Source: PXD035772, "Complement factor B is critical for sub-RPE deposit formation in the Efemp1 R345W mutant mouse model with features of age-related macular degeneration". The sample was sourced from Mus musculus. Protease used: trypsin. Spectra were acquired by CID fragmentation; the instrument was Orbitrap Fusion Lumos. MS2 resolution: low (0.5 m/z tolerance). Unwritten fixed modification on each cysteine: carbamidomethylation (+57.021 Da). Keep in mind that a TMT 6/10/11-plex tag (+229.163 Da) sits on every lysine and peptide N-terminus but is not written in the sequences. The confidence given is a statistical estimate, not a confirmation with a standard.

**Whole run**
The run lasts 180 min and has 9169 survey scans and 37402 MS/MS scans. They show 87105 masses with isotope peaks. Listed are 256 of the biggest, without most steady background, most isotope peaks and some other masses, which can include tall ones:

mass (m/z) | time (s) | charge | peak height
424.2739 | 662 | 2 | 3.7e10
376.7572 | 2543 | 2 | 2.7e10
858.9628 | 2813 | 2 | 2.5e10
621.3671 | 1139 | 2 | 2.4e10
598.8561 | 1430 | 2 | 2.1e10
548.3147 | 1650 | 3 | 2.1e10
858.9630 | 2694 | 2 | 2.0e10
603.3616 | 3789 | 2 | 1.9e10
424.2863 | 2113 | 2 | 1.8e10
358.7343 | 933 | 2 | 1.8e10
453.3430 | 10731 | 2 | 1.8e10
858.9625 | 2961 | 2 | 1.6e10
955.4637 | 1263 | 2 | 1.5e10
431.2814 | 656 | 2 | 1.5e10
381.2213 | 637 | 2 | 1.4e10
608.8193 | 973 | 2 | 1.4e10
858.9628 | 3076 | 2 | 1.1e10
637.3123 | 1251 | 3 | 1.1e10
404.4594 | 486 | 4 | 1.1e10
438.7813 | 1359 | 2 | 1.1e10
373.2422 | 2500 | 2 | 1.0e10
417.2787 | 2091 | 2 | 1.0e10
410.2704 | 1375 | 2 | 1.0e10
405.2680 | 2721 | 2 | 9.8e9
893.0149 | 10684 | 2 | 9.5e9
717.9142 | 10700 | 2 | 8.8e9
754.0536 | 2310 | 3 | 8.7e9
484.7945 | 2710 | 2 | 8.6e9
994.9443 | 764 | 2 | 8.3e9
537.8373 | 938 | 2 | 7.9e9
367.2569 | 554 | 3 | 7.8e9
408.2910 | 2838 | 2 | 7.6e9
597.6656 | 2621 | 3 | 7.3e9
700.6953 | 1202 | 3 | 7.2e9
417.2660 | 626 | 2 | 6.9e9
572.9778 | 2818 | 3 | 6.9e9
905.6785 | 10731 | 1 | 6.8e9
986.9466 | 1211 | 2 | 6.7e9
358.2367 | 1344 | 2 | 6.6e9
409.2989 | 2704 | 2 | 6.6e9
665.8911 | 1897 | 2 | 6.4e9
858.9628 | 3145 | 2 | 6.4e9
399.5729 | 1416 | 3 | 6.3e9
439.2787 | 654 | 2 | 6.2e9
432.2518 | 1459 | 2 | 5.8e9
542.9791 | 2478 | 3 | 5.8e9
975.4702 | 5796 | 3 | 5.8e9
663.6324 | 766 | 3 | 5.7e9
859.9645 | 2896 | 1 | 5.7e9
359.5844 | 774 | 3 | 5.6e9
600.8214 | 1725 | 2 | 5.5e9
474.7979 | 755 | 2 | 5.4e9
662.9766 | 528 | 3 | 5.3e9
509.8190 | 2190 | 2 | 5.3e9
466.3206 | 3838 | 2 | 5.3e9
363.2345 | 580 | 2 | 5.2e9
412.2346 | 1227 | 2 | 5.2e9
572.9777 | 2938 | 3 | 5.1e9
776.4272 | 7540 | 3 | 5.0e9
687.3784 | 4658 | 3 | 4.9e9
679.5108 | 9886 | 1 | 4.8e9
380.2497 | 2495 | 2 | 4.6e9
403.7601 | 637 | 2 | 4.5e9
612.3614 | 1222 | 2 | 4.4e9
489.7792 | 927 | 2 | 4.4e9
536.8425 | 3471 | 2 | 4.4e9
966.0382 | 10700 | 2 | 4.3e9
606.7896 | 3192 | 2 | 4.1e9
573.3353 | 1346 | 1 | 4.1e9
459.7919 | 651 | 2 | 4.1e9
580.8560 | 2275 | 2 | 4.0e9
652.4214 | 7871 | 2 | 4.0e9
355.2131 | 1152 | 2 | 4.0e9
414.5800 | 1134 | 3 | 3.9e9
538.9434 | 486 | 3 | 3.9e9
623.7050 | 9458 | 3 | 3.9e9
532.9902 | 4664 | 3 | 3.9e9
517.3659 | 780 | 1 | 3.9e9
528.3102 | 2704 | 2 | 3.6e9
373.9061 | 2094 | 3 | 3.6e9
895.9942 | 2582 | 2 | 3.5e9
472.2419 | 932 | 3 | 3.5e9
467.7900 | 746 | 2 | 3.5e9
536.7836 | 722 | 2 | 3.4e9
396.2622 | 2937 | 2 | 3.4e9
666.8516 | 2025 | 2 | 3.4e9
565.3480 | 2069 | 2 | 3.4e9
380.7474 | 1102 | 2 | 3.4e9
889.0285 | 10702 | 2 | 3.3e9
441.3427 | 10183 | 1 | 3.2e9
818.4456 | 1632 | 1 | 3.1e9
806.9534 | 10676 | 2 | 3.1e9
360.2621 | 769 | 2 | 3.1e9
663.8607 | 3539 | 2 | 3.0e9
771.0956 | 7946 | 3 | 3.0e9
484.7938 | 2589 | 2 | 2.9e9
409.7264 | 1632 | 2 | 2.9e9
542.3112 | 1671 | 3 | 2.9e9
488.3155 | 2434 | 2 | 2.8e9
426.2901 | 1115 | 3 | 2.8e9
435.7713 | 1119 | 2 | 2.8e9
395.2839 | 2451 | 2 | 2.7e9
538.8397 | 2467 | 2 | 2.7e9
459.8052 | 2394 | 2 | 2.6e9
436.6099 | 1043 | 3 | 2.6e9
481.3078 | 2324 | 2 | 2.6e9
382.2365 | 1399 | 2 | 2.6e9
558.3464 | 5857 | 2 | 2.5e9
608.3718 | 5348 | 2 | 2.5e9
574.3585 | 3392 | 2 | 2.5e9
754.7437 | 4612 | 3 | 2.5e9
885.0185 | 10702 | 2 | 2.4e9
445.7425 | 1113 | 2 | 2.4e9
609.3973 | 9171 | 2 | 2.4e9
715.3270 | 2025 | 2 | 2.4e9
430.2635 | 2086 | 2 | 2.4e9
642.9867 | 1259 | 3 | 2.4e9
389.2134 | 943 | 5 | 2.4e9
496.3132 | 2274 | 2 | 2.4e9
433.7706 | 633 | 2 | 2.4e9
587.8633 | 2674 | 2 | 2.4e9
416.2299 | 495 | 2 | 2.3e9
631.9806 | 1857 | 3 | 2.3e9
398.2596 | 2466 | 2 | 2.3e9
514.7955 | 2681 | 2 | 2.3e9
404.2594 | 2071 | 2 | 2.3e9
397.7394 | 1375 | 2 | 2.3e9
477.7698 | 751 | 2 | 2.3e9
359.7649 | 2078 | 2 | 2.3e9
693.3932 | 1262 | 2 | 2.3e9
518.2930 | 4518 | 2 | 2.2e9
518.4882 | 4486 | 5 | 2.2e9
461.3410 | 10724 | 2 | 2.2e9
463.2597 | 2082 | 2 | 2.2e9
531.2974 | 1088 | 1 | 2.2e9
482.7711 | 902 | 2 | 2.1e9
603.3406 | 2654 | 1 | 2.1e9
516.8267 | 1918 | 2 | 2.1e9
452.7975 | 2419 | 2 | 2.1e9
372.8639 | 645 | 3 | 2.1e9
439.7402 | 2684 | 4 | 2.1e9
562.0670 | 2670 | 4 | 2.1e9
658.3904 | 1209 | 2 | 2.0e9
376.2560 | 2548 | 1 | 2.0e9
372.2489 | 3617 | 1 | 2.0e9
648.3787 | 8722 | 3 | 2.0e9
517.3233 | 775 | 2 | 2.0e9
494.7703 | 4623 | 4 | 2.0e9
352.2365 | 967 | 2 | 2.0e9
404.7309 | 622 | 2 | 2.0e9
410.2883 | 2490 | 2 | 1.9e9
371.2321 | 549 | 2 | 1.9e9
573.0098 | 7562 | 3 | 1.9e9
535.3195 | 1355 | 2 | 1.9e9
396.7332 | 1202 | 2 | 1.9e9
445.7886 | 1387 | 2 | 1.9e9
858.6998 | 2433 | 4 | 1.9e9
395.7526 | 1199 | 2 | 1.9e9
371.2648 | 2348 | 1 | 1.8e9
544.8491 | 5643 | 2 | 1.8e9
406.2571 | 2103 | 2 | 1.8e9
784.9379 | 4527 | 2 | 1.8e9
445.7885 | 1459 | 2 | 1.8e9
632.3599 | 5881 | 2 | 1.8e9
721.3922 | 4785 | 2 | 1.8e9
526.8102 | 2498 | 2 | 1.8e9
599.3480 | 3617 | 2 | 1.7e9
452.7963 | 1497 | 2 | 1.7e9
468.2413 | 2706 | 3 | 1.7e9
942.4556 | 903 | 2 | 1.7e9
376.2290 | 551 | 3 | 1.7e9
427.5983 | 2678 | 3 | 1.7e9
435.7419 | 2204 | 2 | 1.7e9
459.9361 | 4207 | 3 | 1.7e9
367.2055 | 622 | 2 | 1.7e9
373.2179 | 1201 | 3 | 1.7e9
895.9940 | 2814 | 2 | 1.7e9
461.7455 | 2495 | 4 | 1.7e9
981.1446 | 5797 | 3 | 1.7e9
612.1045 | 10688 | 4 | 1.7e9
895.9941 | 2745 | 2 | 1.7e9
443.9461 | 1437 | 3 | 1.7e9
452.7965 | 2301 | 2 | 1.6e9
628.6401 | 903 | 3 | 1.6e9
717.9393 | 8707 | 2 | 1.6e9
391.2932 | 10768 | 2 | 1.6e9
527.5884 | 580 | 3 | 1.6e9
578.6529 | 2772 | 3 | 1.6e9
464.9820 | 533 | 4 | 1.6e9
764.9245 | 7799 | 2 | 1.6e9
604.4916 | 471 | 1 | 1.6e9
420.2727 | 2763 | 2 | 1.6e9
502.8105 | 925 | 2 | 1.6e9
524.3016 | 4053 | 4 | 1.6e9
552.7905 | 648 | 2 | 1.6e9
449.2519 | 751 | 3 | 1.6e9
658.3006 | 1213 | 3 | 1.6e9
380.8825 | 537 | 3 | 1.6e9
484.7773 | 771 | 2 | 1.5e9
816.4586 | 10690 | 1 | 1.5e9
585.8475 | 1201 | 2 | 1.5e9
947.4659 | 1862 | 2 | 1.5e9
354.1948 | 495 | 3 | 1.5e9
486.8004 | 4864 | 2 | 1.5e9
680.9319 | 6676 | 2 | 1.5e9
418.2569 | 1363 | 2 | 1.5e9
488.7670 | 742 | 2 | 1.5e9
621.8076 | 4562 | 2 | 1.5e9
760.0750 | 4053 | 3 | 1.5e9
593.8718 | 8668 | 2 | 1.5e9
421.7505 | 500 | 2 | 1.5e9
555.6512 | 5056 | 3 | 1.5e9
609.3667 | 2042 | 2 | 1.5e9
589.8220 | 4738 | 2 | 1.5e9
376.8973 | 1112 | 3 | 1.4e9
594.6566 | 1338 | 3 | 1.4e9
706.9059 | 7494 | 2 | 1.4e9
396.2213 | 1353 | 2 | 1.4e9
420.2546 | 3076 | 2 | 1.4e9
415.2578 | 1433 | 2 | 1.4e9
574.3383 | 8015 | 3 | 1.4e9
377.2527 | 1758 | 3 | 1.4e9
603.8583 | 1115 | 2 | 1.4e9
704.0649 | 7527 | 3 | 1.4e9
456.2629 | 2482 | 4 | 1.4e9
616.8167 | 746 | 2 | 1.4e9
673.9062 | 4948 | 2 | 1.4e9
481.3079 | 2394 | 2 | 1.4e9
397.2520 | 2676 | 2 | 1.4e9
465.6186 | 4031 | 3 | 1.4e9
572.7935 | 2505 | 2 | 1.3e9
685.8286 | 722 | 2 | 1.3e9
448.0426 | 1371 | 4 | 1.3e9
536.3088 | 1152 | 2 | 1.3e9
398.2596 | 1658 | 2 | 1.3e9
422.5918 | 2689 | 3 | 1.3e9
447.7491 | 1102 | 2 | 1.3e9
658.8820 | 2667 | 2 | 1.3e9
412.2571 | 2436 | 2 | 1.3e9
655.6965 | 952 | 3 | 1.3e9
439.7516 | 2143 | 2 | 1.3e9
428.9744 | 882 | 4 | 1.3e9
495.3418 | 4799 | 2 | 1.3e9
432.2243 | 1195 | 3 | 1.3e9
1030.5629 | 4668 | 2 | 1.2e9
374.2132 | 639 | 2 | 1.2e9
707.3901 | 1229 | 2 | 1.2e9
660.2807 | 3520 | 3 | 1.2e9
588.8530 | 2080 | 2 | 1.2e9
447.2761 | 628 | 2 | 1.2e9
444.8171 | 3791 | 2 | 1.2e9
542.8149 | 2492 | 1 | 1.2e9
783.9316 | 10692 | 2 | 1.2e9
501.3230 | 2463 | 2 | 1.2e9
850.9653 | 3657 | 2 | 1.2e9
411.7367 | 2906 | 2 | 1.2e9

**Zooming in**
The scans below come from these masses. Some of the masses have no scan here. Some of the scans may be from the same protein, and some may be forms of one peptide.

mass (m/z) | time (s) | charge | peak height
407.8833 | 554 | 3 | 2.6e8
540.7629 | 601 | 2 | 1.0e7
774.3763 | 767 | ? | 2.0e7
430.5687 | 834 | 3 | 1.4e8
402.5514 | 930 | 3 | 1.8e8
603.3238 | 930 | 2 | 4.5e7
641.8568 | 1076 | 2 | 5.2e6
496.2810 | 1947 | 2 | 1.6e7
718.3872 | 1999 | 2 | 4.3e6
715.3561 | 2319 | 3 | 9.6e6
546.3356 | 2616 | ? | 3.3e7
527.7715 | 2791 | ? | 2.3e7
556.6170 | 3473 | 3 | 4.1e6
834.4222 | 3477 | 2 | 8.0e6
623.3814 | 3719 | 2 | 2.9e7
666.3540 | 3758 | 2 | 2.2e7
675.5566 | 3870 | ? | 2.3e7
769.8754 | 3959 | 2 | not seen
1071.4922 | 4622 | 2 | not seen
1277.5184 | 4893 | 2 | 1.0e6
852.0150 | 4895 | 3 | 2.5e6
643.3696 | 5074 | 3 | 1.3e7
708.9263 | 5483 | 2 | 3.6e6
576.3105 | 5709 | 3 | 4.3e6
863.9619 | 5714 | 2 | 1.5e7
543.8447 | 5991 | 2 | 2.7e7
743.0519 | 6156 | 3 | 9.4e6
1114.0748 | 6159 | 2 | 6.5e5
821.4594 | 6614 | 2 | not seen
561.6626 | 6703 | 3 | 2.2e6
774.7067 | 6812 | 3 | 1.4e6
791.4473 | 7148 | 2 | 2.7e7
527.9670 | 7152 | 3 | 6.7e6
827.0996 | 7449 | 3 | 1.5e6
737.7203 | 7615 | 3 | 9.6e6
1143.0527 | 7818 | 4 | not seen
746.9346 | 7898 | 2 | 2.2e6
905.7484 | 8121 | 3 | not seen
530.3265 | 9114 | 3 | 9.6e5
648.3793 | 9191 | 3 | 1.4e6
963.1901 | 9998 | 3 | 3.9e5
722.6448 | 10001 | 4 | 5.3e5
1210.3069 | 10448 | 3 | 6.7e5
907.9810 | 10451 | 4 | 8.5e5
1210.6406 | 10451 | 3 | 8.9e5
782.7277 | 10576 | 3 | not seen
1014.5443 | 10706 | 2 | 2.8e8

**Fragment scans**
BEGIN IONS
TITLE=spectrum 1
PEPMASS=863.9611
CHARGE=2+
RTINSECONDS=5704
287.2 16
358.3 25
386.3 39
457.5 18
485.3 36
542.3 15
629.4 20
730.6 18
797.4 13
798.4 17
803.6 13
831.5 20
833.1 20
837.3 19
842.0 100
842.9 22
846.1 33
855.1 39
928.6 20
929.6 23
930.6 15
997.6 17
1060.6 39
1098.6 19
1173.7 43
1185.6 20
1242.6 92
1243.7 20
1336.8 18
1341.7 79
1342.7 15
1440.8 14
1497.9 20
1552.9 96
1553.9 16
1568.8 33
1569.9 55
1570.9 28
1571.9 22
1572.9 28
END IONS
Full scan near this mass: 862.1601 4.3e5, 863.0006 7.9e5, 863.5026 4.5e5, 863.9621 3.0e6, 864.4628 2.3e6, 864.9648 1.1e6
Marked peaks: y8 = 997.6, y9 +T = 1098.6, y10 +S = 1185.6, y11 +G = 1242.6, y12 +V = 1341.7, y13 +V = 1440.8, b1 +G = 287.2, b2 +V = 386.3, b3 +V = 485.3, b4 +G = 542.3, b5 +S = 629.4, b6 +T = 730.6, b7 +T = 831.5, b9 +TQ = 1060.6, b10 +L = 1173.7, b11 +Y = 1336.8, b13 +TD = 1552.9, a2 = 358.3, precursor-H2O²⁺ = 855.1, y11 M+1 = 1243.7, y12 M+1 = 1342.7, b13 M+1 = 1553.9
Top candidate: GVVGSTTTQLYTDR 0.99
Source protein: Transforming growth factor-beta-induced protein ig-h3 (Tgfbi, P82198)

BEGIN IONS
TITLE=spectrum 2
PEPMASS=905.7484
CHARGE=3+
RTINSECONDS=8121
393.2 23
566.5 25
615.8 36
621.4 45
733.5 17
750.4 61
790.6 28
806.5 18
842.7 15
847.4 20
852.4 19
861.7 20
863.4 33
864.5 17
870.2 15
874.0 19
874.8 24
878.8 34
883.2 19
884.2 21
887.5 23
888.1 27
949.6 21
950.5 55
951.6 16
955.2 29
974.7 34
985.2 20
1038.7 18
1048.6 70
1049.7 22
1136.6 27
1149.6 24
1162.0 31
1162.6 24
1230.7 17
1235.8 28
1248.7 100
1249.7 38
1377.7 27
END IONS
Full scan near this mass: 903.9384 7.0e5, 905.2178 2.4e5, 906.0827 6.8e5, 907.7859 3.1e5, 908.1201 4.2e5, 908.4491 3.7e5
Marked peaks: y3 +M[Oxidation]AR = 393.2, y5 +DL = 621.4, y6 +E = 750.4, y7 +L = 863.4, y8 +S = 950.5, y10 +GE = 1136.6, y16²⁺ = 884.2, b5 = 733.5, b7 +SE = 949.6, b8 +V = 1048.6, b9 +T = 1149.6, b10 +V = 1248.7, b11 +E = 1377.7, b13²⁺ +DS = 790.6, b20²⁺ = 1162.0, b21²⁺ +M[Oxidation] = 1235.8, b10-H2O = 1230.7, b17-H2O²⁺ = 974.7, y7 M+1 = 864.5, y8 M+1 = 951.6, b8 M+1 = 1049.7, b10 M+1 = 1249.7
Top candidate: TEDSASEVTVEDSGESLEDLM[Oxidation]AR 0.99
Source protein: Ubiquitin-like modifier-activating enzyme 5 (Uba5, Q8VE47)

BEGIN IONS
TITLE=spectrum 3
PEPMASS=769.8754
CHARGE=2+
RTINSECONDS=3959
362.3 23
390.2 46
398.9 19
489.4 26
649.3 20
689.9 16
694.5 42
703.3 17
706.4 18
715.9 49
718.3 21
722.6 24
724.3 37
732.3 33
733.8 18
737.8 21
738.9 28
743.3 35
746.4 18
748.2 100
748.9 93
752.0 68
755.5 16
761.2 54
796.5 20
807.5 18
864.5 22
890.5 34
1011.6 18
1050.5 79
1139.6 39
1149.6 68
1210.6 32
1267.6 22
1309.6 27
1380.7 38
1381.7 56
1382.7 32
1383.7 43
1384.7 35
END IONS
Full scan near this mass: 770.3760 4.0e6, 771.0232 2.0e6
Marked peaks: y7 = 732.3, y9 +GT = 890.5, y10 +C = 1050.5, y11 +V = 1149.6, b1 +C = 390.2, b2 +V = 489.4, b3 +C = 649.3, b4 +G = 706.4, b5 +T = 807.5, b6 +G = 864.5, b7 +F = 1011.6, b8 +Q = 1139.6, b9 +A = 1210.6, b10 +G = 1267.6, a1 = 362.3, precursor-H2O²⁺ = 761.2
Top candidate: CVCGTGFQAGPR 0.99
Source protein: Latent-transforming growth factor beta-binding protein 4 (Ltbp4, Q8K4G1)

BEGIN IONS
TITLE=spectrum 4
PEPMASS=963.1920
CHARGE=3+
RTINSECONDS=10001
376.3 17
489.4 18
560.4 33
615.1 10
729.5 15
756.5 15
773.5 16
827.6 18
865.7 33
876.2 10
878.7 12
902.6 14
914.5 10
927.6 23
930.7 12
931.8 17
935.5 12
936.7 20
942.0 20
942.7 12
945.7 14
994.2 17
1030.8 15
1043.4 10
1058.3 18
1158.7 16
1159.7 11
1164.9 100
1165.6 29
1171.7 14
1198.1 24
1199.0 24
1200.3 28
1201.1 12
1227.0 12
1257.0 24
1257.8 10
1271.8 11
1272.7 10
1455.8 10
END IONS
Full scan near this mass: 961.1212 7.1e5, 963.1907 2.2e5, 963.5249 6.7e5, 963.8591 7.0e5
Marked peaks: y1 +K = 376.3, y2 +L = 489.4, y3 +A = 560.4, y5 +NV = 773.5, y6 +E = 902.6, y7 +Q = 1030.8, y8 +Q = 1158.7, y9 +L = 1271.8, b5 = 756.5, b6 +A = 827.6, b7 +S = 914.5, b9 +EQ = 1171.7, b14²⁺ = 865.7, b19²⁺ = 1164.9, b20²⁺ +A = 1200.3, b21²⁺ +L = 1257.0, b17²⁺ or y17-NH3²⁺ = 1058.3, y8 M+1 = 1159.7, y9 M+1 = 1272.7
Top candidate: VADQIASEQGM[Oxidation]LQLQQENVALK 0.99
Source protein: Golgin subfamily A member 1 (Golga1, Q9CW79)

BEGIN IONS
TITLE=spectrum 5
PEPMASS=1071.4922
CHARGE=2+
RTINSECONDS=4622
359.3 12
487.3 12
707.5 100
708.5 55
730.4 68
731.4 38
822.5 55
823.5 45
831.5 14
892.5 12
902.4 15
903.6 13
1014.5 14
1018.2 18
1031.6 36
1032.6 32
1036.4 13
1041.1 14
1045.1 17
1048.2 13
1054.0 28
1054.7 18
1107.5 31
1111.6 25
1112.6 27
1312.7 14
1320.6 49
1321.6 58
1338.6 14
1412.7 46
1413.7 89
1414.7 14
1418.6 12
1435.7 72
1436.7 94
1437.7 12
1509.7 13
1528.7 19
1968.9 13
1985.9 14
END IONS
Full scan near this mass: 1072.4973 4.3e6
Marked peaks: y6 = 707.5, y7 +D = 822.5, y10 +SSD = 1111.6, y13 +TAE = 1412.7, y16²⁺ +QQD = 892.5, b1 +E = 359.3, b2 +Q = 487.3, b4 +QD = 730.4, b5 +T = 831.5, b6 +A = 902.4, b7 +E = 1031.6, b10 +SSD = 1320.6, b11 +D = 1435.7, y14-H2O = 1509.7, b7-NH3 = 1014.5, b11-NH3 = 1418.6, y6 M+1 = 708.5, b4 M+1 = 731.4
Top candidate: EQQDTAESSDDFGSQLR 0.99
Source protein: Protein bassoon (Bsn, O88737)

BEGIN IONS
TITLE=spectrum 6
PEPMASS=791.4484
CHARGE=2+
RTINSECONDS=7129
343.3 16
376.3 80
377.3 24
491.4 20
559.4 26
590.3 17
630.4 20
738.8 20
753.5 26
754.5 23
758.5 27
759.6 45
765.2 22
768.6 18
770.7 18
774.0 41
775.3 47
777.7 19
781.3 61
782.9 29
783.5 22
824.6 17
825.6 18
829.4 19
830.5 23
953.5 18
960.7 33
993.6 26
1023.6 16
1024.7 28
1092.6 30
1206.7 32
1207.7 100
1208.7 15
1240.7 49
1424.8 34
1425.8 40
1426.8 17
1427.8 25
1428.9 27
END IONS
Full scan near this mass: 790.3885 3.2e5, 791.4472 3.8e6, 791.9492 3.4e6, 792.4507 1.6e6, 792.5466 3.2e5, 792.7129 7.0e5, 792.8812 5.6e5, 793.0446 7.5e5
Marked peaks: y1 +K = 376.3, y2 +D = 491.4, y3 +V = 590.3, y4 +Y = 753.5, y5 +A = 824.6, y7 +AQ = 1023.6, b1 +L = 343.3, b3 +SE = 559.4, b4 +A = 630.4, b5 +Q = 758.5, b6 +A = 829.4, b9 +YVD = 1206.7, y1 M+1 = 377.3
Top candidate: LSEAQAYVDK 0.99
Source protein: Interferon-induced protein with tetratricopeptide repeats 3 (Ifit3, Q64345)

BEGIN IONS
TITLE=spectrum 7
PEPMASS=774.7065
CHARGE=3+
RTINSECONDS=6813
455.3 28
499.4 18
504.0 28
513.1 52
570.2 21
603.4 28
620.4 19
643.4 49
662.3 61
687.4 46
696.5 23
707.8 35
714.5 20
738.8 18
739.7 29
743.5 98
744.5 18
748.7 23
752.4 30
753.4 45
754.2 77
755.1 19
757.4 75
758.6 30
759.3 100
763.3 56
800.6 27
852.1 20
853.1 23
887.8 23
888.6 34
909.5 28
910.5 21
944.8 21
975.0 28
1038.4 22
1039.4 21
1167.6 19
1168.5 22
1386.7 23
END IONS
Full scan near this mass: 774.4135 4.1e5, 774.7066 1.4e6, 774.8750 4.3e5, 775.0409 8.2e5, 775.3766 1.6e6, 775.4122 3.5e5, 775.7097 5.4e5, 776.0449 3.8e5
Marked peaks: y5 = 620.4, y7 +CE = 909.5, y7²⁺ = 455.3, y8 +E = 1038.4, y9 +E = 1167.6, b3 +AVV = 499.4, b6 +LTS = 800.6, b8²⁺ +HS = 513.1, b11²⁺ +MEE = 707.8, b13²⁺ +CE = 852.1, b14²⁺ +A = 887.8
Top candidate: AVVLTSHSMEECEALCTR 0.90
Source protein: Retinal-specific phospholipid-transporting ATPase ABCA4 (Abca4, O35600)

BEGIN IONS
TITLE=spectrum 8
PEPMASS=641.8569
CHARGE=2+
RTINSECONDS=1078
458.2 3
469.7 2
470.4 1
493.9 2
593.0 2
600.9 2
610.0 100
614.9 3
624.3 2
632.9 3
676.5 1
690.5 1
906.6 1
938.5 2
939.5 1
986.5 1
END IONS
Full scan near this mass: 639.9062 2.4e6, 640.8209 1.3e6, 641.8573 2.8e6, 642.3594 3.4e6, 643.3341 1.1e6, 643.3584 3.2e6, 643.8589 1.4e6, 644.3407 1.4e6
Marked peaks: precursor-H2O²⁺ = 632.9
Top candidate: M[Oxidation]TETAQK 0.90
Source protein: F-BAR domain only protein 2 (Fcho2, Q3UQN2)

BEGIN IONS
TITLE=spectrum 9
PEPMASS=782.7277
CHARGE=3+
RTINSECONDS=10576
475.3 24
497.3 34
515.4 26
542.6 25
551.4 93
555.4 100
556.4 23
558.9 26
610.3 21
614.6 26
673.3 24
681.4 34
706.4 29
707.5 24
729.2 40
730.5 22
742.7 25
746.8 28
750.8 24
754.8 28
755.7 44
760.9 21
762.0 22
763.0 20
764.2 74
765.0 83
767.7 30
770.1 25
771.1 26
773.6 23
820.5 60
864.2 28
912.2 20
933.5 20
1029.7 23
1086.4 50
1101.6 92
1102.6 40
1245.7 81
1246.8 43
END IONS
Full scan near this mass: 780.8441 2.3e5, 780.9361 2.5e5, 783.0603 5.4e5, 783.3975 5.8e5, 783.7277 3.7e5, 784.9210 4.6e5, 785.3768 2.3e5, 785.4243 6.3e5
Marked peaks: y6 = 706.4, y7 +N = 820.5, y8 +L = 933.5, y10 +PA = 1101.6, y10²⁺ = 551.4, b3 +LVL = 555.4, b7 = 1029.7, b7²⁺ = 515.4, b8²⁺ +S = 558.9, b9 +E = 1245.7, b12²⁺ +PAL = 764.2, b18²⁺ = 1086.4, b9-H2O²⁺ = 614.6, b15-H2O²⁺ = 912.2, b3 M+1 = 556.4, y10 M+1 = 1102.6, b9 M+1 = 1246.8
Top candidate: LVLPM[Oxidation]DDSEPALNSLDDTR 0.90
Source protein: Sodium/hydrogen exchanger 6 (Slc9a6, A1L3P4)

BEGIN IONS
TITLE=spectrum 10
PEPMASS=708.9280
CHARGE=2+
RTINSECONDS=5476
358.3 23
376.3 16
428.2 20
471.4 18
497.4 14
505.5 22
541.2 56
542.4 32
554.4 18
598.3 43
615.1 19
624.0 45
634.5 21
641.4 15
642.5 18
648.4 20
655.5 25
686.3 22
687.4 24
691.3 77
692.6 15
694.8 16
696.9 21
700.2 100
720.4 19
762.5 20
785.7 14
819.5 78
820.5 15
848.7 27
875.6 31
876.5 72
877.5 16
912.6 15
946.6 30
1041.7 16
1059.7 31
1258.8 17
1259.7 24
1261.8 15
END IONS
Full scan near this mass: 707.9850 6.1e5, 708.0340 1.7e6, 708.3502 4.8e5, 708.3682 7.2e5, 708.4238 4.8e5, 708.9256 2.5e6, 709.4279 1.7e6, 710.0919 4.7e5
Marked peaks: y1 +K = 376.3, y2 +E = 505.5, y3 +E = 634.5, y4 +Q = 762.5, y5 +L = 875.6, y6 +A = 946.6, y7 +L = 1059.7, b1 +Q = 358.3, b2 +L = 471.4, b4 +AL = 655.5, b6 +QE = 912.6, b7 or y7-H2O = 1041.7, precursor-H2O²⁺ = 700.2
Top candidate: QLALQEEK 0.99
Source protein: AP1AR (Ap1ar, E9PYF7)

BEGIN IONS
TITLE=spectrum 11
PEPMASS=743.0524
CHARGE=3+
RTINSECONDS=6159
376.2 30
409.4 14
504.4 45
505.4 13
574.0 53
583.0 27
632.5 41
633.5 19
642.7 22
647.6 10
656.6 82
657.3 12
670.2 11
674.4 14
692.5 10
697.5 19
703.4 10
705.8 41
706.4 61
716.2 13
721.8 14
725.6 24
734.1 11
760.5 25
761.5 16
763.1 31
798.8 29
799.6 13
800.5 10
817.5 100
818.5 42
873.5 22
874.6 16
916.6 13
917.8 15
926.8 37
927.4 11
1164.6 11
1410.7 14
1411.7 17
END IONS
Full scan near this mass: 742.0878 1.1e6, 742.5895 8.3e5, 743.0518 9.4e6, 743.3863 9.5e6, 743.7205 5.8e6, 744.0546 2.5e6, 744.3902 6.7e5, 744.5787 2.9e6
Marked peaks: y1 +K = 376.2, y2 +Q = 504.4, y3 +Q = 632.5, y4 +A = 703.4, y5 +G = 760.5, y6 +G = 817.5, y6²⁺ = 409.4, y7 +V = 916.6, b4 = 674.4, b7 +AGA = 873.5, b10 +GSM[Oxidation] = 1164.6, b10²⁺ = 583.0, b11²⁺ +F = 656.6, b12 +V = 1410.7, b12²⁺ = 705.8, b14²⁺ +GG = 763.1, b15²⁺ +A = 798.8, b17²⁺ +QQ = 926.8, b10-H2O²⁺ = 574.0, b11-H2O²⁺ = 647.6, b13-H2O²⁺ = 725.6, b17-H2O²⁺ = 917.8, y2 M+1 = 505.4, y3 M+1 = 633.5, y6 M+1 = 818.5, b7 M+1 = 874.6
Top candidate: VTEDAGAGSM[Oxidation]FVGGAQQK 0.99
Source protein: Retinal-specific phospholipid-transporting ATPase ABCA4 (Abca4, O35600)

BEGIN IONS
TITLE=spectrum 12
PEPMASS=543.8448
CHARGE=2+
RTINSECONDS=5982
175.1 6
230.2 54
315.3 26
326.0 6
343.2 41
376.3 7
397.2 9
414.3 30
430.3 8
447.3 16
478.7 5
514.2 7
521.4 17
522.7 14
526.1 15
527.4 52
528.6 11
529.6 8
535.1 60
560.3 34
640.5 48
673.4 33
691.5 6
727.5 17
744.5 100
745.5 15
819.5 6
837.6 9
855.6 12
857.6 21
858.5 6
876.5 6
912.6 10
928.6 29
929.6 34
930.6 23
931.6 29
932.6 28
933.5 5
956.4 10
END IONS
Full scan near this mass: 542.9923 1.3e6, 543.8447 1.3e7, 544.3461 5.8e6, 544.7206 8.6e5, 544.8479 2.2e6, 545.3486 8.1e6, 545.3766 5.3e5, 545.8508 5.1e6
Marked peaks: y1 +R = 175.1, y4 +SQG = 447.3, y5 +I = 560.3, y6 +I = 673.4, y7 +A = 744.5, b1 +I = 343.2, b2 +A = 414.3, b3 +I = 527.4, b4 +I = 640.5, b5 +S = 727.5, b6 +Q = 855.6, b7 +G = 912.6, y4-NH3 = 430.3, b6-H2O = 837.6, a1 = 315.3, precursor-H2O²⁺ = 535.1, y7 M+1 = 745.5
Top candidate: IAIISQGR 0.99
Source protein: Retinal-specific phospholipid-transporting ATPase ABCA4 (Abca4, O35600)

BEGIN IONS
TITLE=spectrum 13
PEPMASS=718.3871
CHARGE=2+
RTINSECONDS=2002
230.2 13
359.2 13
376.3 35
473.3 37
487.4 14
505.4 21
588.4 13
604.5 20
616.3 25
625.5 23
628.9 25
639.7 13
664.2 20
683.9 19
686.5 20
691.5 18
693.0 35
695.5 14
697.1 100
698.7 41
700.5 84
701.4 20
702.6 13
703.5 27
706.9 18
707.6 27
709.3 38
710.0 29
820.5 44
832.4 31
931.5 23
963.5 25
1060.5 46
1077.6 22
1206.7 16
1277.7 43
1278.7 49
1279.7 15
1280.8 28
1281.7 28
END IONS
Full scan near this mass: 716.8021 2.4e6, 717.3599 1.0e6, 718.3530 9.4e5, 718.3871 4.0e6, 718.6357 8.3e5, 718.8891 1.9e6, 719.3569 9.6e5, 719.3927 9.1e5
Marked peaks: y1 +K = 376.3, y2 +E = 505.4, y3 +V = 604.5, y5 +SE = 820.5, y7 +QE = 1077.6, b1 +E = 359.2, b3 +QE = 616.3, b4 +S = 703.5, b5 +E = 832.4, b6 +V = 931.5, b7 +E = 1060.5, a3 = 588.4, b2 or y2-H2O = 487.4, precursor-H2O²⁺ = 709.3
Top candidate: EQESEVEK 0.99
Source protein: Nuclear autoantigenic sperm protein (Nasp, Q99MD9)

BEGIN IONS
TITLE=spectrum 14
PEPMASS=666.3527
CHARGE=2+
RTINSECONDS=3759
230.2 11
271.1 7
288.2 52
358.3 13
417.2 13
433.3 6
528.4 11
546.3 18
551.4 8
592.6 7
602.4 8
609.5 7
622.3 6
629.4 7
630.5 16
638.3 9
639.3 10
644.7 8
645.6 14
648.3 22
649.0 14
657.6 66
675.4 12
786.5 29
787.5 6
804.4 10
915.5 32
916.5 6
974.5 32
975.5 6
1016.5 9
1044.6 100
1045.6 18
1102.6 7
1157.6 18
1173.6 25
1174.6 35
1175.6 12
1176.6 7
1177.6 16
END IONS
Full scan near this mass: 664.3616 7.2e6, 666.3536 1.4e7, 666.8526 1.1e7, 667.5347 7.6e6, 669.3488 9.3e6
Marked peaks: y2 +LR = 288.2, y3 +Q[Deamidated] = 417.2, y4 +E = 546.3, y5 +E = 675.4, y6 +E = 804.4, y8 +GL = 974.5, b1 +Q = 358.3, b3 +GL = 528.4, b5 +EE = 786.5, b6 +E = 915.5, b7 +Q[Deamidated] = 1044.6, b8 +L = 1157.6, y2-NH3 = 271.1, b4-H2O = 639.3, a4 = 629.4, precursor-H2O²⁺ = 657.6, b5 M+1 = 787.5, b6 M+1 = 916.5, y8 M+1 = 975.5, b7 M+1 = 1045.6
Top candidate: QGLEEEQ[Deamidated]LR 0.99
Source protein: Trichohyalin (Tchh, A0A0B4J1F9)

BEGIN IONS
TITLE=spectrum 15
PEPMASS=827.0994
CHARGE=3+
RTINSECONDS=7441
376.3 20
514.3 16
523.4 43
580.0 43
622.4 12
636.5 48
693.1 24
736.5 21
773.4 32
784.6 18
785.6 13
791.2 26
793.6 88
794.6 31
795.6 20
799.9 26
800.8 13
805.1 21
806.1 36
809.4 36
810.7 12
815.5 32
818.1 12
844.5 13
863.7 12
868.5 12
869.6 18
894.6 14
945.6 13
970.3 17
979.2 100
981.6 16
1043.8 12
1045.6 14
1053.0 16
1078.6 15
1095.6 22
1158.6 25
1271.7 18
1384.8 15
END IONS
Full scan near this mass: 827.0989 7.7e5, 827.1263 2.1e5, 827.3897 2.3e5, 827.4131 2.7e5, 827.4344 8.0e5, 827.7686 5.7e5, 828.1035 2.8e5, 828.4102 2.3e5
Marked peaks: y1 +K = 376.3, y2 +M[Oxidation] = 523.4, y3 +V = 622.4, y4 +N = 736.5, y6 +TG = 894.6, y7 +S = 981.6, y8 +N = 1095.6, b6 = 844.5, b9 +GSG = 1045.6, b10 +L = 1158.6, b10²⁺ = 580.0, b11 +L = 1271.7, b11²⁺ = 636.5, b12 +L = 1384.8, b12²⁺ = 693.1, b18²⁺ = 979.2, b19²⁺ +M[Oxidation] = 1053.0, y8-NH3 = 1078.6, b14-H2O²⁺ = 784.6, b16-H2O²⁺ = 863.7, b19-H2O²⁺ = 1043.8, y5 or b14²⁺ = 793.6
Top candidate: GNENAEGSGLLLNSTGNVM[Oxidation]K 0.99
Source protein: Zinc finger FYVE domain-containing protein (Zfyve9, A2A8R0)

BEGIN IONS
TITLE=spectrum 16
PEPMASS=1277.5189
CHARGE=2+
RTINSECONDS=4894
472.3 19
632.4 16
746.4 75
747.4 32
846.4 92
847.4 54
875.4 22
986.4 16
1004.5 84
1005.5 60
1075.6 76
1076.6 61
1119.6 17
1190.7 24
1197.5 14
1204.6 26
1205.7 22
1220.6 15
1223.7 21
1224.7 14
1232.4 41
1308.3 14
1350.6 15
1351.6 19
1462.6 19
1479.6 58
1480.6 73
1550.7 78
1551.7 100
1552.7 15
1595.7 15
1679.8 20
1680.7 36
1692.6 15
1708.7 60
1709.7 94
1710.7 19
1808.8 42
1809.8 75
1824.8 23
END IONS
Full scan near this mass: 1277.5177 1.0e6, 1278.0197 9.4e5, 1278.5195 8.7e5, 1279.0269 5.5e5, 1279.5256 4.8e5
Marked peaks: y7 = 746.4, y8 +E = 875.4, y9 +E = 1004.5, y10 +D = 1119.6, y11 +A = 1190.7, y12 +C = 1350.6, y13 +E = 1479.6, y15 +ND = 1708.7, b2 +LE = 472.3, b3 +C = 632.4, b5 +VD = 846.4, b7 +ND = 1075.6, b8 +E = 1204.6, b11 +CAD = 1550.7, b12 +E = 1679.8, b13 +E = 1808.8, y9-H2O = 986.4, y13-NH3 = 1462.6, y7 M+1 = 747.4, b5 M+1 = 847.4, y9 M+1 = 1005.5, b7 M+1 = 1076.6, b8 M+1 = 1205.7
Top candidate: LECVDNDECADEEPACEGGR 0.99
Source protein: Latent-transforming growth factor beta-binding protein 4 (Ltbp4, Q8K4G1)

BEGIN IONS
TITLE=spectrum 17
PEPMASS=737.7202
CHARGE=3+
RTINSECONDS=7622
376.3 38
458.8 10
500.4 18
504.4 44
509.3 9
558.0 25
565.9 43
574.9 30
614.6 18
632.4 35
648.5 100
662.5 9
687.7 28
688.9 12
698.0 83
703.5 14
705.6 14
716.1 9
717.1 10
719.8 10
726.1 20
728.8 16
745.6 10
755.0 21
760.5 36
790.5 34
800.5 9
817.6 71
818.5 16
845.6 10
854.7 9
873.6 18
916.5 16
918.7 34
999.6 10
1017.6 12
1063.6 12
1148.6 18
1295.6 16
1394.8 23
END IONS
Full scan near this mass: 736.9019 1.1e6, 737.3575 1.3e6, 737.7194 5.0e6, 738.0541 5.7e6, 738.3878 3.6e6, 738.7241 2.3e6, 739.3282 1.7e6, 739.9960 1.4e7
Against scan 11, this peptide measures about 16.00 Da lighter. The peaks in common include scan 11's b7, y1, y2, y3, y4, y5, y6 and y7. Shifted by that mass, divided by the ion's charge: that scan's b10 to 1148.6, b10²⁺ to 574.9, b11²⁺ to 648.5, b12 to 1394.8, b12²⁺ to 698.0.
Marked peaks: y1 +K = 376.3, y2 +Q = 504.4, y3 +Q = 632.4, y4 +A = 703.5, y5 +G = 760.5, y6 +G = 817.6, y7 +V = 916.5, y7²⁺ = 458.8, y8 +F = 1063.6, y12²⁺ = 705.6, b7 = 873.6, b9 +GS = 1017.6, b9²⁺ = 509.3, b10 +M = 1148.6, b10²⁺ = 574.9, b11 +F = 1295.6, b11²⁺ = 648.5, b12 +V = 1394.8, b12²⁺ = 698.0, b14²⁺ +GG = 755.0, b15²⁺ +A = 790.5, b16²⁺ +Q = 854.7, b17²⁺ +Q = 918.7, y6-NH3 = 800.5, b9-H2O²⁺ = 500.4, b10-H2O²⁺ = 565.9, b12-H2O²⁺ = 688.9, b16-H2O²⁺ or a7 = 845.6, y6 M+1 = 818.5
Top candidate: VTEDAGAGSMFVGGAQQK 0.99
Source protein: Retinal-specific phospholipid-transporting ATPase ABCA4 (Abca4, O35600)

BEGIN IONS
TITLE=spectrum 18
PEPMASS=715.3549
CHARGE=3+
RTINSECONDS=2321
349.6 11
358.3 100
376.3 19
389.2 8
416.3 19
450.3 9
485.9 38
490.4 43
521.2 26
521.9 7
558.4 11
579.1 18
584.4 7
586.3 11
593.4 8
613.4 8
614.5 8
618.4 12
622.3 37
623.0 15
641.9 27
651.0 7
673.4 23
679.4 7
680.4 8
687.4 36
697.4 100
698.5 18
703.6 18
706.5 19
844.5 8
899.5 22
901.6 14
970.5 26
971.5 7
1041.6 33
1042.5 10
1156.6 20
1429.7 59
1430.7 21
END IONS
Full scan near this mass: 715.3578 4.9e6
Marked peaks: y1 +K = 376.3, y2 +N = 490.4, y3 +Q = 618.4, y5 +EP = 844.5, y6 +G = 901.6, y11²⁺ = 687.4, b3 +AEQ = 558.4, b4 +D = 673.4, b6 +PE = 899.5, b6²⁺ = 450.3, b7 +A = 970.5, b7²⁺ = 485.9, b8 +A = 1041.6, b8²⁺ = 521.2, b9 +D = 1156.6, b10²⁺ +S = 622.3, b11²⁺ +G = 651.0, b12 +E = 1429.7, y4-H2O = 697.4, b10-H2O²⁺ = 613.4, b11-H2O²⁺ = 641.9, b12-H2O²⁺ = 706.5, y1-H2O or y4²⁺ = 358.3, b9²⁺ or y9-H2O²⁺ = 579.1, b7 M+1 = 971.5, b8 M+1 = 1042.5, b12 M+1 = 1430.7
Top candidate: AEQDPEAADSGEPQNK 0.99
Source protein: Telomeric repeat-binding factor 2-interacting protein 1 (Terf2ip, Q91VL8)

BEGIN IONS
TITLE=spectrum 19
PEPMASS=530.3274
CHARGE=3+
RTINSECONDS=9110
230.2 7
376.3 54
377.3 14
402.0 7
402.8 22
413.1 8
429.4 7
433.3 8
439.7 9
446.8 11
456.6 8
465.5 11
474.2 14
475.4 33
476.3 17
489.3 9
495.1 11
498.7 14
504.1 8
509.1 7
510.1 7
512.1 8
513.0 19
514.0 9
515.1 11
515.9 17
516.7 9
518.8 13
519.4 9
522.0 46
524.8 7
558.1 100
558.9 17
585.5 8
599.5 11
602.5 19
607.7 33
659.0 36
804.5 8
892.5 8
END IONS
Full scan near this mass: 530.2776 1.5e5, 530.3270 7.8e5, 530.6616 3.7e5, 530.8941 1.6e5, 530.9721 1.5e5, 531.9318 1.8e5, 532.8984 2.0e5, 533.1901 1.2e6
Marked peaks: y1 +K = 376.3, y2 +V = 475.4, y7²⁺ = 474.2, b3 +EII = 585.5, b8²⁺ = 522.0, b9²⁺ +A = 558.1, b10²⁺ +V = 607.7, b7²⁺ or y7-H2O²⁺ = 465.5, y1 M+1 = 377.3
Top candidate: EIIGSLSNAVK 0.99
Source protein: F-BAR domain only protein 2 (Fcho2, Q3UQN2)

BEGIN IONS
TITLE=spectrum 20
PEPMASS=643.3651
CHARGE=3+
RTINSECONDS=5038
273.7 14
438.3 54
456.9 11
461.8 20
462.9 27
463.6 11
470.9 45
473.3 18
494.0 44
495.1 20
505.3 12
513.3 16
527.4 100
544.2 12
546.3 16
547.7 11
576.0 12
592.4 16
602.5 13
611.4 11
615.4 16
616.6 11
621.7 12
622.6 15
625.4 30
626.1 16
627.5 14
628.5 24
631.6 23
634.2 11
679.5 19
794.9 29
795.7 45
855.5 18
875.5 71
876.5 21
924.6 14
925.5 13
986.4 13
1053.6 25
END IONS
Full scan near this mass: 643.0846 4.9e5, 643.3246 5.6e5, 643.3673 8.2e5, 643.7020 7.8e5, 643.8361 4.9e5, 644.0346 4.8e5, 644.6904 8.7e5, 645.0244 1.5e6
Marked peaks: y2 +EK = 505.3, y3 +S = 592.4, y4 +S = 679.5, y6 +PV = 875.5, y6²⁺ = 438.3, b7²⁺ = 470.9, b8 +L = 1053.6, b8²⁺ = 527.4, b9²⁺ +P = 576.0, b10²⁺ +V = 625.4, b7-H2O²⁺ = 461.8, y6 M+1 = 876.5
Top candidate: QHSSGTLLPVSSEK 0.99
Source protein: Exocyst complex component 1 (Exoc1, Q8R3S6)

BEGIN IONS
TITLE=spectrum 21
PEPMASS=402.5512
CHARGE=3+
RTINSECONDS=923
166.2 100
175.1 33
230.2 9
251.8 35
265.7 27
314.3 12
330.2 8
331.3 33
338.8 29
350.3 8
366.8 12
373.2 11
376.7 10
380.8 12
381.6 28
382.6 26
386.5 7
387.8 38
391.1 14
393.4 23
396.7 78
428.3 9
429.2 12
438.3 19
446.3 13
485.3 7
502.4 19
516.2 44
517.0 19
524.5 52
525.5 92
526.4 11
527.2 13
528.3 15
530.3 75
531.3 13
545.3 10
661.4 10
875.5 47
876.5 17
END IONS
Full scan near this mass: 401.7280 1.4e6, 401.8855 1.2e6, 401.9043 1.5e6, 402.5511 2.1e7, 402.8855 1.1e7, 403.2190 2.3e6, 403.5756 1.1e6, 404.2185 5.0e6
Marked peaks: y1 +R = 175.1, y2 +R = 331.3, y2²⁺ = 166.2, y3 +D = 446.3, y4 +V = 545.3, y5²⁺ +M = 338.8, b1 +Y = 393.4, b2 +H = 530.3, b2²⁺ = 265.7, b3 +M = 661.4, b4²⁺ +V = 380.8, b5 +D = 875.5, b5²⁺ = 438.3, b6²⁺ +R = 516.2, y2-NH3 = 314.3, y3-H2O = 428.3, y4-NH3 = 528.3, a2 = 502.4, y3-NH3 or b5-H2O²⁺ = 429.2, precursor-H2O³⁺ = 396.7, b2 M+1 = 531.3, b5 M+1 = 876.5
Top candidate: YHMVDRR 0.99
Source protein: Transforming growth factor-beta-induced protein ig-h3 (Tgfbi, P82198)

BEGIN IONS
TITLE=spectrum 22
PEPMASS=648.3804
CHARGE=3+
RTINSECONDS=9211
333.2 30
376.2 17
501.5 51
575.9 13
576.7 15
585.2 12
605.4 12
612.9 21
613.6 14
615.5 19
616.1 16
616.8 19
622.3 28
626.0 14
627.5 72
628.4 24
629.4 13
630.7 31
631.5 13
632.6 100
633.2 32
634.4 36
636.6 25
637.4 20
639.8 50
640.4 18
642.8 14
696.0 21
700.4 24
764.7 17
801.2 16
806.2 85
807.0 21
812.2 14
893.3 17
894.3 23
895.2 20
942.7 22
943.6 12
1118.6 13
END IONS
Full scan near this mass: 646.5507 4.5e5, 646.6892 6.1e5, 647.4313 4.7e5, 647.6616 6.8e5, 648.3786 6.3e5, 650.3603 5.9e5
Marked peaks: -
Top candidate: no confident match

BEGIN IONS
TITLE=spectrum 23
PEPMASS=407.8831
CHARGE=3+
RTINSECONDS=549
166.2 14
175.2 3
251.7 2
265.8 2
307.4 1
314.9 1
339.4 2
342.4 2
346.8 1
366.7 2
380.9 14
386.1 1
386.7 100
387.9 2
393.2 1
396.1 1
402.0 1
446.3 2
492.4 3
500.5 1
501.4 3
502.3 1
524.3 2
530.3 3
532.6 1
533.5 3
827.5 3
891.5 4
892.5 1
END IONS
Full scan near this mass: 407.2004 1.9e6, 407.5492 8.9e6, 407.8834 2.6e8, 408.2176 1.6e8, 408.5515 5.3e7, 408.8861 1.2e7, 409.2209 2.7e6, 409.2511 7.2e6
Compared with scan 21, the neutral mass is about 16.00 Da heavier. Recurring here: scan 21's b2, y1 and y2²⁺. Shifted by that mass, divided by the ion's charge: scan 21's b5 to 891.5, b6²⁺ to 524.3.
Marked peaks: y1 +R = 175.2, y2²⁺ +R = 166.2, b2 +YH = 530.3, b5 +M[Oxidation]VD = 891.5, b6²⁺ +R = 524.3, b5 M+1 = 892.5
Top candidate: YHM[Oxidation]VDRR 0.99
Source protein: Transforming growth factor-beta-induced protein ig-h3 (Tgfbi, P82198)

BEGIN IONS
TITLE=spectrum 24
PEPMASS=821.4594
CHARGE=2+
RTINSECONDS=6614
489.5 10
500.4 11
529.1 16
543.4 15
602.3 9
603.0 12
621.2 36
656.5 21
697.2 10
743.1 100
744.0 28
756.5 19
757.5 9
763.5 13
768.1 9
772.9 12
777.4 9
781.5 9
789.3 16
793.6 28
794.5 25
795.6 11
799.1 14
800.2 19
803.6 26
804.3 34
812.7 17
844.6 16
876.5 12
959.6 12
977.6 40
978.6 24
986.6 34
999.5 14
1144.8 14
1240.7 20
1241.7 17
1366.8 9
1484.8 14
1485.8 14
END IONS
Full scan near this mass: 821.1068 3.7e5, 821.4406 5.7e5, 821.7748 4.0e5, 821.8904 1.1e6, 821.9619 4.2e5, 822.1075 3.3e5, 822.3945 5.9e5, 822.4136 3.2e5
Marked peaks: y9 = 986.6, b3 +QAN = 543.4, b4 +I = 656.5, b11 = 1366.8, y4-H2O = 500.4, precursor-H2O²⁺ = 812.7
Top candidate: QANIPLSNGLETR 0.90
Source protein: Zinc finger protein 292 (Zfp292, Q9Z2U2)

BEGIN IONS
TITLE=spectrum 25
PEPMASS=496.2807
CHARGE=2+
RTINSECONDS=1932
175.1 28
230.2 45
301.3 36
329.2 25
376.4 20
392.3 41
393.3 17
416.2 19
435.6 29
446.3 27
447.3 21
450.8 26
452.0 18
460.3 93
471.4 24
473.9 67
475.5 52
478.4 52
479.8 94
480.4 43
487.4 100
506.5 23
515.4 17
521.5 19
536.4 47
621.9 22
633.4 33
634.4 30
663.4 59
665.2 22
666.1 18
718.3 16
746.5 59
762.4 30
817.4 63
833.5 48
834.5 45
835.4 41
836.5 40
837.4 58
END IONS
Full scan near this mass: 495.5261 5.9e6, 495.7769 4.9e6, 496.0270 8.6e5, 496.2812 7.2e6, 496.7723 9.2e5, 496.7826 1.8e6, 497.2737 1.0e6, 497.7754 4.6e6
Marked peaks: y1 +R = 175.1, y4 +SIA = 446.3, y6 +GC = 663.4, b1 +V = 329.2, b4 +GCS = 633.4, b5 +I = 746.5, b6 +A = 817.4, a1 = 301.3, precursor-H2O²⁺ = 487.4
Top candidate: VGCSIAR 0.95
Source protein: Large ribosomal subunit protein uL3-like (Rpl3l, E9PWZ3)

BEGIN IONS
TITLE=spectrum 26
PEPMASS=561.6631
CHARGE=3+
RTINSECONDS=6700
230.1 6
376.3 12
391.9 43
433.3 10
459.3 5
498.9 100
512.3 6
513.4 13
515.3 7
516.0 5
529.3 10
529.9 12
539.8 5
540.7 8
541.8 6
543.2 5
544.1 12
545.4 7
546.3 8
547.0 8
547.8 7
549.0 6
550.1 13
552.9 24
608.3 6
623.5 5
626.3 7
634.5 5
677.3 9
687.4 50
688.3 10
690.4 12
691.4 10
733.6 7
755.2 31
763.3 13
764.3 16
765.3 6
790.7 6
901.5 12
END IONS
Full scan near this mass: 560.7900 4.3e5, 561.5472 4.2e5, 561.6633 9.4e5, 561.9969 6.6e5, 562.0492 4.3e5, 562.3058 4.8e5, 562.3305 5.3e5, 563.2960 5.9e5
Marked peaks: y4 = 513.4, y5 +I = 626.3, y6²⁺ +R = 391.9, y8²⁺ +VD = 498.9, y11²⁺ +QID = 677.3, b2 +TQ = 459.3, b4 +ID = 687.4, b6 +VD = 901.5, b7²⁺ +R = 529.3, b9²⁺ +IP = 634.5, b11²⁺ +LQ = 755.2, y5-H2O = 608.3, b4 M+1 = 688.3
Top candidate: TQIDVDRIPLQR 0.99
Source protein: Lysine-specific demethylase 4C (Kdm4c, Q8VCD7)

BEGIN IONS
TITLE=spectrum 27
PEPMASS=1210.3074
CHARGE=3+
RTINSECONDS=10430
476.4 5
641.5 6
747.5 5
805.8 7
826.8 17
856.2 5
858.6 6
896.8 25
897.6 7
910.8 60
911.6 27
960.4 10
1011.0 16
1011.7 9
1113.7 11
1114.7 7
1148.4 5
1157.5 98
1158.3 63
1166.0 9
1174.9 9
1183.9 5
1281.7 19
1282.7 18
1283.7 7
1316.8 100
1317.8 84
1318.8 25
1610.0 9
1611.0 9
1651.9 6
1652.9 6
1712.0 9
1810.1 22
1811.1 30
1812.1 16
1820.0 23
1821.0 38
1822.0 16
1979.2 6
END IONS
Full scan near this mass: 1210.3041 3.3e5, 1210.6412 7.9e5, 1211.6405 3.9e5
Marked peaks: y7 = 747.5, y11 = 1113.7, y13 +PA = 1281.7, y13²⁺ = 641.5, y17 = 1651.9, y17²⁺ = 826.8, y19 +PA = 1820.0, y19²⁺ = 910.8, y20²⁺ +V = 960.4, y21²⁺ +T = 1011.0, y24²⁺ +PPV = 1157.5, b6 = 858.6, b10 = 1316.8, b13 +PPV = 1610.0, b13²⁺ = 805.8, b14²⁺ +T = 856.2, b15 +V = 1810.1, b21²⁺ = 1174.9, y24-H2O²⁺ = 1148.4, b21-H2O²⁺ = 1166.0, y11 M+1 = 1114.7, y13 M+1 = 1282.7, b10 M+1 = 1317.8, b13 M+1 = 1611.0, y17 M+1 = 1652.9, b15 M+1 = 1811.1
Top candidate: VSSQQVSEELPPVTVPAPATTPAPTPAPASM[Oxidation]AVR 0.90
Source protein: SH3 domain-binding protein 1 (Sh3bp1, P55194)

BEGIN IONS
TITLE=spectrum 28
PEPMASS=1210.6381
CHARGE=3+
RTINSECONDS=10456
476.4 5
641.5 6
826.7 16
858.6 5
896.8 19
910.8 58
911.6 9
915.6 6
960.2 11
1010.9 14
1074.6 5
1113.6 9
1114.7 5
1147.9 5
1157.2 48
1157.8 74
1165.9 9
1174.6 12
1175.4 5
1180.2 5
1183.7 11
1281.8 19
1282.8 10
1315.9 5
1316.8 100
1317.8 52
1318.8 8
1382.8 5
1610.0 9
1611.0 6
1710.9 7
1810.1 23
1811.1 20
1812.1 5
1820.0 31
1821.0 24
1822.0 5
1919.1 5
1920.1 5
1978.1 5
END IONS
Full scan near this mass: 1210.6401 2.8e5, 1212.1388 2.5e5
Marked peaks: y4 = 476.4, y9 = 915.6, y11 +PT = 1113.6, y13 +PA = 1281.8, y13²⁺ = 641.5, y14 +T = 1382.8, y17²⁺ +PAT = 826.7, y19 +PA = 1820.0, y19²⁺ = 910.8, y20 +V = 1919.1, y20²⁺ = 960.2, y21²⁺ +T = 1010.9, y24²⁺ +PPV = 1157.2, b6 = 858.6, b8 +SE = 1074.6, b10 +EL = 1316.8, b13 +PPV = 1610.0, b14 +T = 1710.9, b15 +V = 1810.1, b17 +PA = 1978.1, b21²⁺ = 1174.6, b21-H2O²⁺ = 1165.9, y11 M+1 = 1114.7, y13 M+1 = 1282.8, b10 M+1 = 1317.8, b13 M+1 = 1611.0, b15 M+1 = 1811.1, y19 M+1 = 1821.0, y20 M+1 = 1920.1
Top candidate: VSSQQVSEELPPVTVPAPATTPAPTP[Oxidation]APASMAVR selected as M+1 0.30; or VSSQQVSEELPPVTVPAPATTPAPTPAP[Oxidation]ASMAVR selected as M+1 0.30; or VSSQQVSEELPPVTVPAPATTPAPTPAPASM[Oxidation]AVR selected as M+1 0.25; or VSSQQVSEELPPVTVPAPATTPAP[Oxidation]TPAPASMAVR selected as M+1 0.05
Source protein: SH3 domain-binding protein 1 (Sh3bp1, P55194)

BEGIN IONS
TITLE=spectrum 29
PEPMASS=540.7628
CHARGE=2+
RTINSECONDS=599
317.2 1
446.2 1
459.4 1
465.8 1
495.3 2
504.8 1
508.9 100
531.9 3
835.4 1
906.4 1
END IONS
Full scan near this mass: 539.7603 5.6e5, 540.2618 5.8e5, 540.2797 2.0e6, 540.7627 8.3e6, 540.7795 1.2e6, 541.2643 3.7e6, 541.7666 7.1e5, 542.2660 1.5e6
Marked peaks: y3 +AAR = 317.2, b5 = 835.4, b6 +A = 906.4, precursor-H2O²⁺ = 531.9
Top candidate: M[Oxidation]EEEAAR 0.90
Source protein: GRB10-interacting GYF protein 2 (Gigyf2, Q6Y7W8)

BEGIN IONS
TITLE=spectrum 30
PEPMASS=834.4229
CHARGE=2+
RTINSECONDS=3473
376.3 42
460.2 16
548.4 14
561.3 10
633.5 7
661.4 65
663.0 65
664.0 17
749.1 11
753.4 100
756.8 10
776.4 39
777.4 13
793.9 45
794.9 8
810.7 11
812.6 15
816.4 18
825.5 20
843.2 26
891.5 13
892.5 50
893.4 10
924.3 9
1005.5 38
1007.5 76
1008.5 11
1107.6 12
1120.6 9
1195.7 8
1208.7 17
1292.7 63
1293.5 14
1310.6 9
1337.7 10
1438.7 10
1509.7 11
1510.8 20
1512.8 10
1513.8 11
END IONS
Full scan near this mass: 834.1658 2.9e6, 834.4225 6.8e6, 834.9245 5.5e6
Marked peaks: y1 +K = 376.3, y3 +GD = 548.4, y4 +L = 661.4, y5 +D = 776.4, y6 +D = 891.5, y8 +SE = 1107.6, y9 +T = 1208.7, y10 +E = 1337.7, b2 +TE = 460.2, b3 +T = 561.3, b6 +SED = 892.5, b7 +D = 1007.5, b8 +L = 1120.6, b10 +GD = 1292.7, precursor-H2O²⁺ = 825.5, b6 M+1 = 893.4, b7 M+1 = 1008.5, b10 M+1 = 1293.5
Top candidate: TETSEDDLGDK 0.99
Source protein: Receptor expression-enhancing protein 2 (Reep2, Q8VCD6)

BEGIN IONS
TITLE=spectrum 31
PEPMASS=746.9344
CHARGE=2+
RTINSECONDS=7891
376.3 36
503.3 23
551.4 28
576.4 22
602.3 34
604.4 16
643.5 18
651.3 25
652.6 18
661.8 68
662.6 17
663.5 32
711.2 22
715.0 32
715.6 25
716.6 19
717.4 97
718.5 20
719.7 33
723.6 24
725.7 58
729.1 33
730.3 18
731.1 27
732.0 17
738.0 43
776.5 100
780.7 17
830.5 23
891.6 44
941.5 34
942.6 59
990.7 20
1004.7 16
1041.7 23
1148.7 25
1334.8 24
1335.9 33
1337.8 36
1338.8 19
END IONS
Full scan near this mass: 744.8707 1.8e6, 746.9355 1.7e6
Marked peaks: y1 +K = 376.3, y3 +SL = 576.4, y4 +S = 663.5, y5 +L = 776.5, y6 +D = 891.6, y7 +V = 990.7, y9 +SA = 1148.7, b3 +DSA = 503.3, b4 +V = 602.3, b5 +D = 717.4, b6 +L = 830.5, b8 +SS = 1004.7, precursor-H2O²⁺ = 738.0, b5 M+1 = 718.5
Top candidate: DSAVDLSSLK 0.99
Source protein: Protein bassoon (Bsn, O88737)

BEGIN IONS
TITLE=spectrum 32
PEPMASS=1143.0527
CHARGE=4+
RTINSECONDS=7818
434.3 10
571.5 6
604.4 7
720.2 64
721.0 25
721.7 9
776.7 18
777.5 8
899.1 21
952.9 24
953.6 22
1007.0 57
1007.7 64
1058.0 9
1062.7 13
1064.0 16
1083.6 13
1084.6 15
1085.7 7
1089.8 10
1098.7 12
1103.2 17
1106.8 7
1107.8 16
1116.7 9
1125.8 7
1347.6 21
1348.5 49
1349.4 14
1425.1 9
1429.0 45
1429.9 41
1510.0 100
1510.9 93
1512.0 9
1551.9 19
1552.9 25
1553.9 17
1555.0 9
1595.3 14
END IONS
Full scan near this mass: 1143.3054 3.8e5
Marked peaks: -
Top candidate: unidentified

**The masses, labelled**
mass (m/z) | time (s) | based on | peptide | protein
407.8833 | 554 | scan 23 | YHM[Oxidation]VDRR | Tgfbi
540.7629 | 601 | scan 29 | M[Oxidation]EEEAAR | Gigyf2
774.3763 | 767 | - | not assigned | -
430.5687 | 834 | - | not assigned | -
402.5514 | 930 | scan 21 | YHMVDRR | Tgfbi
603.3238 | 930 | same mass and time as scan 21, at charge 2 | YHMVDRR | Tgfbi
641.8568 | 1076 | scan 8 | M[Oxidation]TETAQK | Fcho2
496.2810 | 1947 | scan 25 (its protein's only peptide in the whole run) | VGCSIAR | Rpl3l (rests on one peptide)
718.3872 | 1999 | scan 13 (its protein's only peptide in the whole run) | EQESEVEK | Nasp (rests on one peptide)
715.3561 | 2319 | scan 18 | AEQDPEAADSGEPQNK | Terf2ip
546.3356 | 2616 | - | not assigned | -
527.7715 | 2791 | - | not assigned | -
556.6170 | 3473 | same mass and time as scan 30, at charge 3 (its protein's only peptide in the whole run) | TETSEDDLGDK | Reep2 (rests on one peptide)
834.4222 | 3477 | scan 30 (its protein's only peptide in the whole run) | TETSEDDLGDK | Reep2 (rests on one peptide)
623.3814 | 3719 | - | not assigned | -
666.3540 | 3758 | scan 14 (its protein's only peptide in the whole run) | QGLEEEQ[Deamidated]LR | Tchh (rests on one peptide)
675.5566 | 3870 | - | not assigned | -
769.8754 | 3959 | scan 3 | CVCGTGFQAGPR | Ltbp4
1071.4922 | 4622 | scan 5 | EQQDTAESSDDFGSQLR | Bsn
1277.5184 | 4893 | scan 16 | LECVDNDECADEEPACEGGR | Ltbp4
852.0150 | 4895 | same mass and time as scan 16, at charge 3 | LECVDNDECADEEPACEGGR | Ltbp4
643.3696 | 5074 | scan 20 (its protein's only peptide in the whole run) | QHSSGTLLPVSSEK | Exoc1 (rests on one peptide)
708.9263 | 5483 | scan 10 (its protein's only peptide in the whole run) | QLALQEEK | Ap1ar (rests on one peptide)
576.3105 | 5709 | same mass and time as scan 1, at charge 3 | GVVGSTTTQLYTDR | Tgfbi
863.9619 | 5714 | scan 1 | GVVGSTTTQLYTDR | Tgfbi
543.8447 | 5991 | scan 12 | IAIISQGR | Abca4
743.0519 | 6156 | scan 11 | VTEDAGAGSM[Oxidation]FVGGAQQK | Abca4
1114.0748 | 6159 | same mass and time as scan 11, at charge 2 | VTEDAGAGSM[Oxidation]FVGGAQQK | Abca4
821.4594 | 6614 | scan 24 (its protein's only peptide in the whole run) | QANIPLSNGLETR | Zfp292 (rests on one peptide)
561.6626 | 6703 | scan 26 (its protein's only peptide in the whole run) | TQIDVDRIPLQR | Kdm4c (rests on one peptide)
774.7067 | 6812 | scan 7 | AVVLTSHSMEECEALCTR | Abca4
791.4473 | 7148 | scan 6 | LSEAQAYVDK | Ifit3
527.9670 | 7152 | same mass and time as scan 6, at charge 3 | LSEAQAYVDK | Ifit3
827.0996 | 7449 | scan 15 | GNENAEGSGLLLNSTGNVM[Oxidation]K | Zfyve9
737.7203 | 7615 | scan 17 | VTEDAGAGSMFVGGAQQK | Abca4
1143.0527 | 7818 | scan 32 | not assigned | -
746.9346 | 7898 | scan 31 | DSAVDLSSLK | Bsn
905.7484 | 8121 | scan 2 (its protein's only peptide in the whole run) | TEDSASEVTVEDSGESLEDLM[Oxidation]AR | Uba5 (rests on one peptide)
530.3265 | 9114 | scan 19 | EIIGSLSNAVK | Fcho2
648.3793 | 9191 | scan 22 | not assigned | -
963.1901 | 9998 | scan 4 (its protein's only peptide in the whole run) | VADQIASEQGM[Oxidation]LQLQQENVALK | Golga1 (rests on one peptide)
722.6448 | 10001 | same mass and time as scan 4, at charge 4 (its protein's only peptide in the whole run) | VADQIASEQGM[Oxidation]LQLQQENVALK | Golga1 (rests on one peptide)
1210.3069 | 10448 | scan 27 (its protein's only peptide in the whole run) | VSSQQVSEELPPVTVPAPATTPAPTPAPASM[Oxidation]AVR | Sh3bp1 (rests on one peptide)
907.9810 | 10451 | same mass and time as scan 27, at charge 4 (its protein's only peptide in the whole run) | VSSQQVSEELPPVTVPAPATTPAPTPAPASM[Oxidation]AVR | Sh3bp1 (rests on one peptide)
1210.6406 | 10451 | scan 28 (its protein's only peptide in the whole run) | VSSQQVSEELPPVTVPAPATTPAPTP[Oxidation]APASMAVR selected as M+1 (site uncertain) | Sh3bp1 (rests on one peptide)
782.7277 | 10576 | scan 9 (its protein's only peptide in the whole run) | LVLPM[Oxidation]DDSEPALNSLDDTR | Slc9a6 (rests on one peptide)
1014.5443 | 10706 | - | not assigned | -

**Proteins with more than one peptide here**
- Scans 1, 21 and 23: 2 peptides of Transforming growth factor-beta-induced protein ig-h3 (Tgfbi, P82198). These scans cover residues 111-124 and 173-179 of its 683 residues.
- Scans 3 and 16: 2 peptides of Latent-transforming growth factor beta-binding protein 4 (Ltbp4, Q8K4G1). These scans cover residues 655-666 and 1334-1353 of its 1666 residues.
- Scans 5 and 31: 2 peptides of Protein bassoon (Bsn, O88737). These scans cover residues 810-826 and 2016-2025 of its 3942 residues.
- Scans 7, 11, 12 and 17: 3 peptides of Retinal-specific phospholipid-transporting ATPase ABCA4 (Abca4, O35600). These scans cover residues 1130-1137, 1276-1293 and 2121-2138 of its 2310 residues.
- Scans 8 and 19: 2 peptides of F-BAR domain only protein 2 (Fcho2, Q3UQN2). These scans cover residues 195-201 and 215-225 of its 809 residues.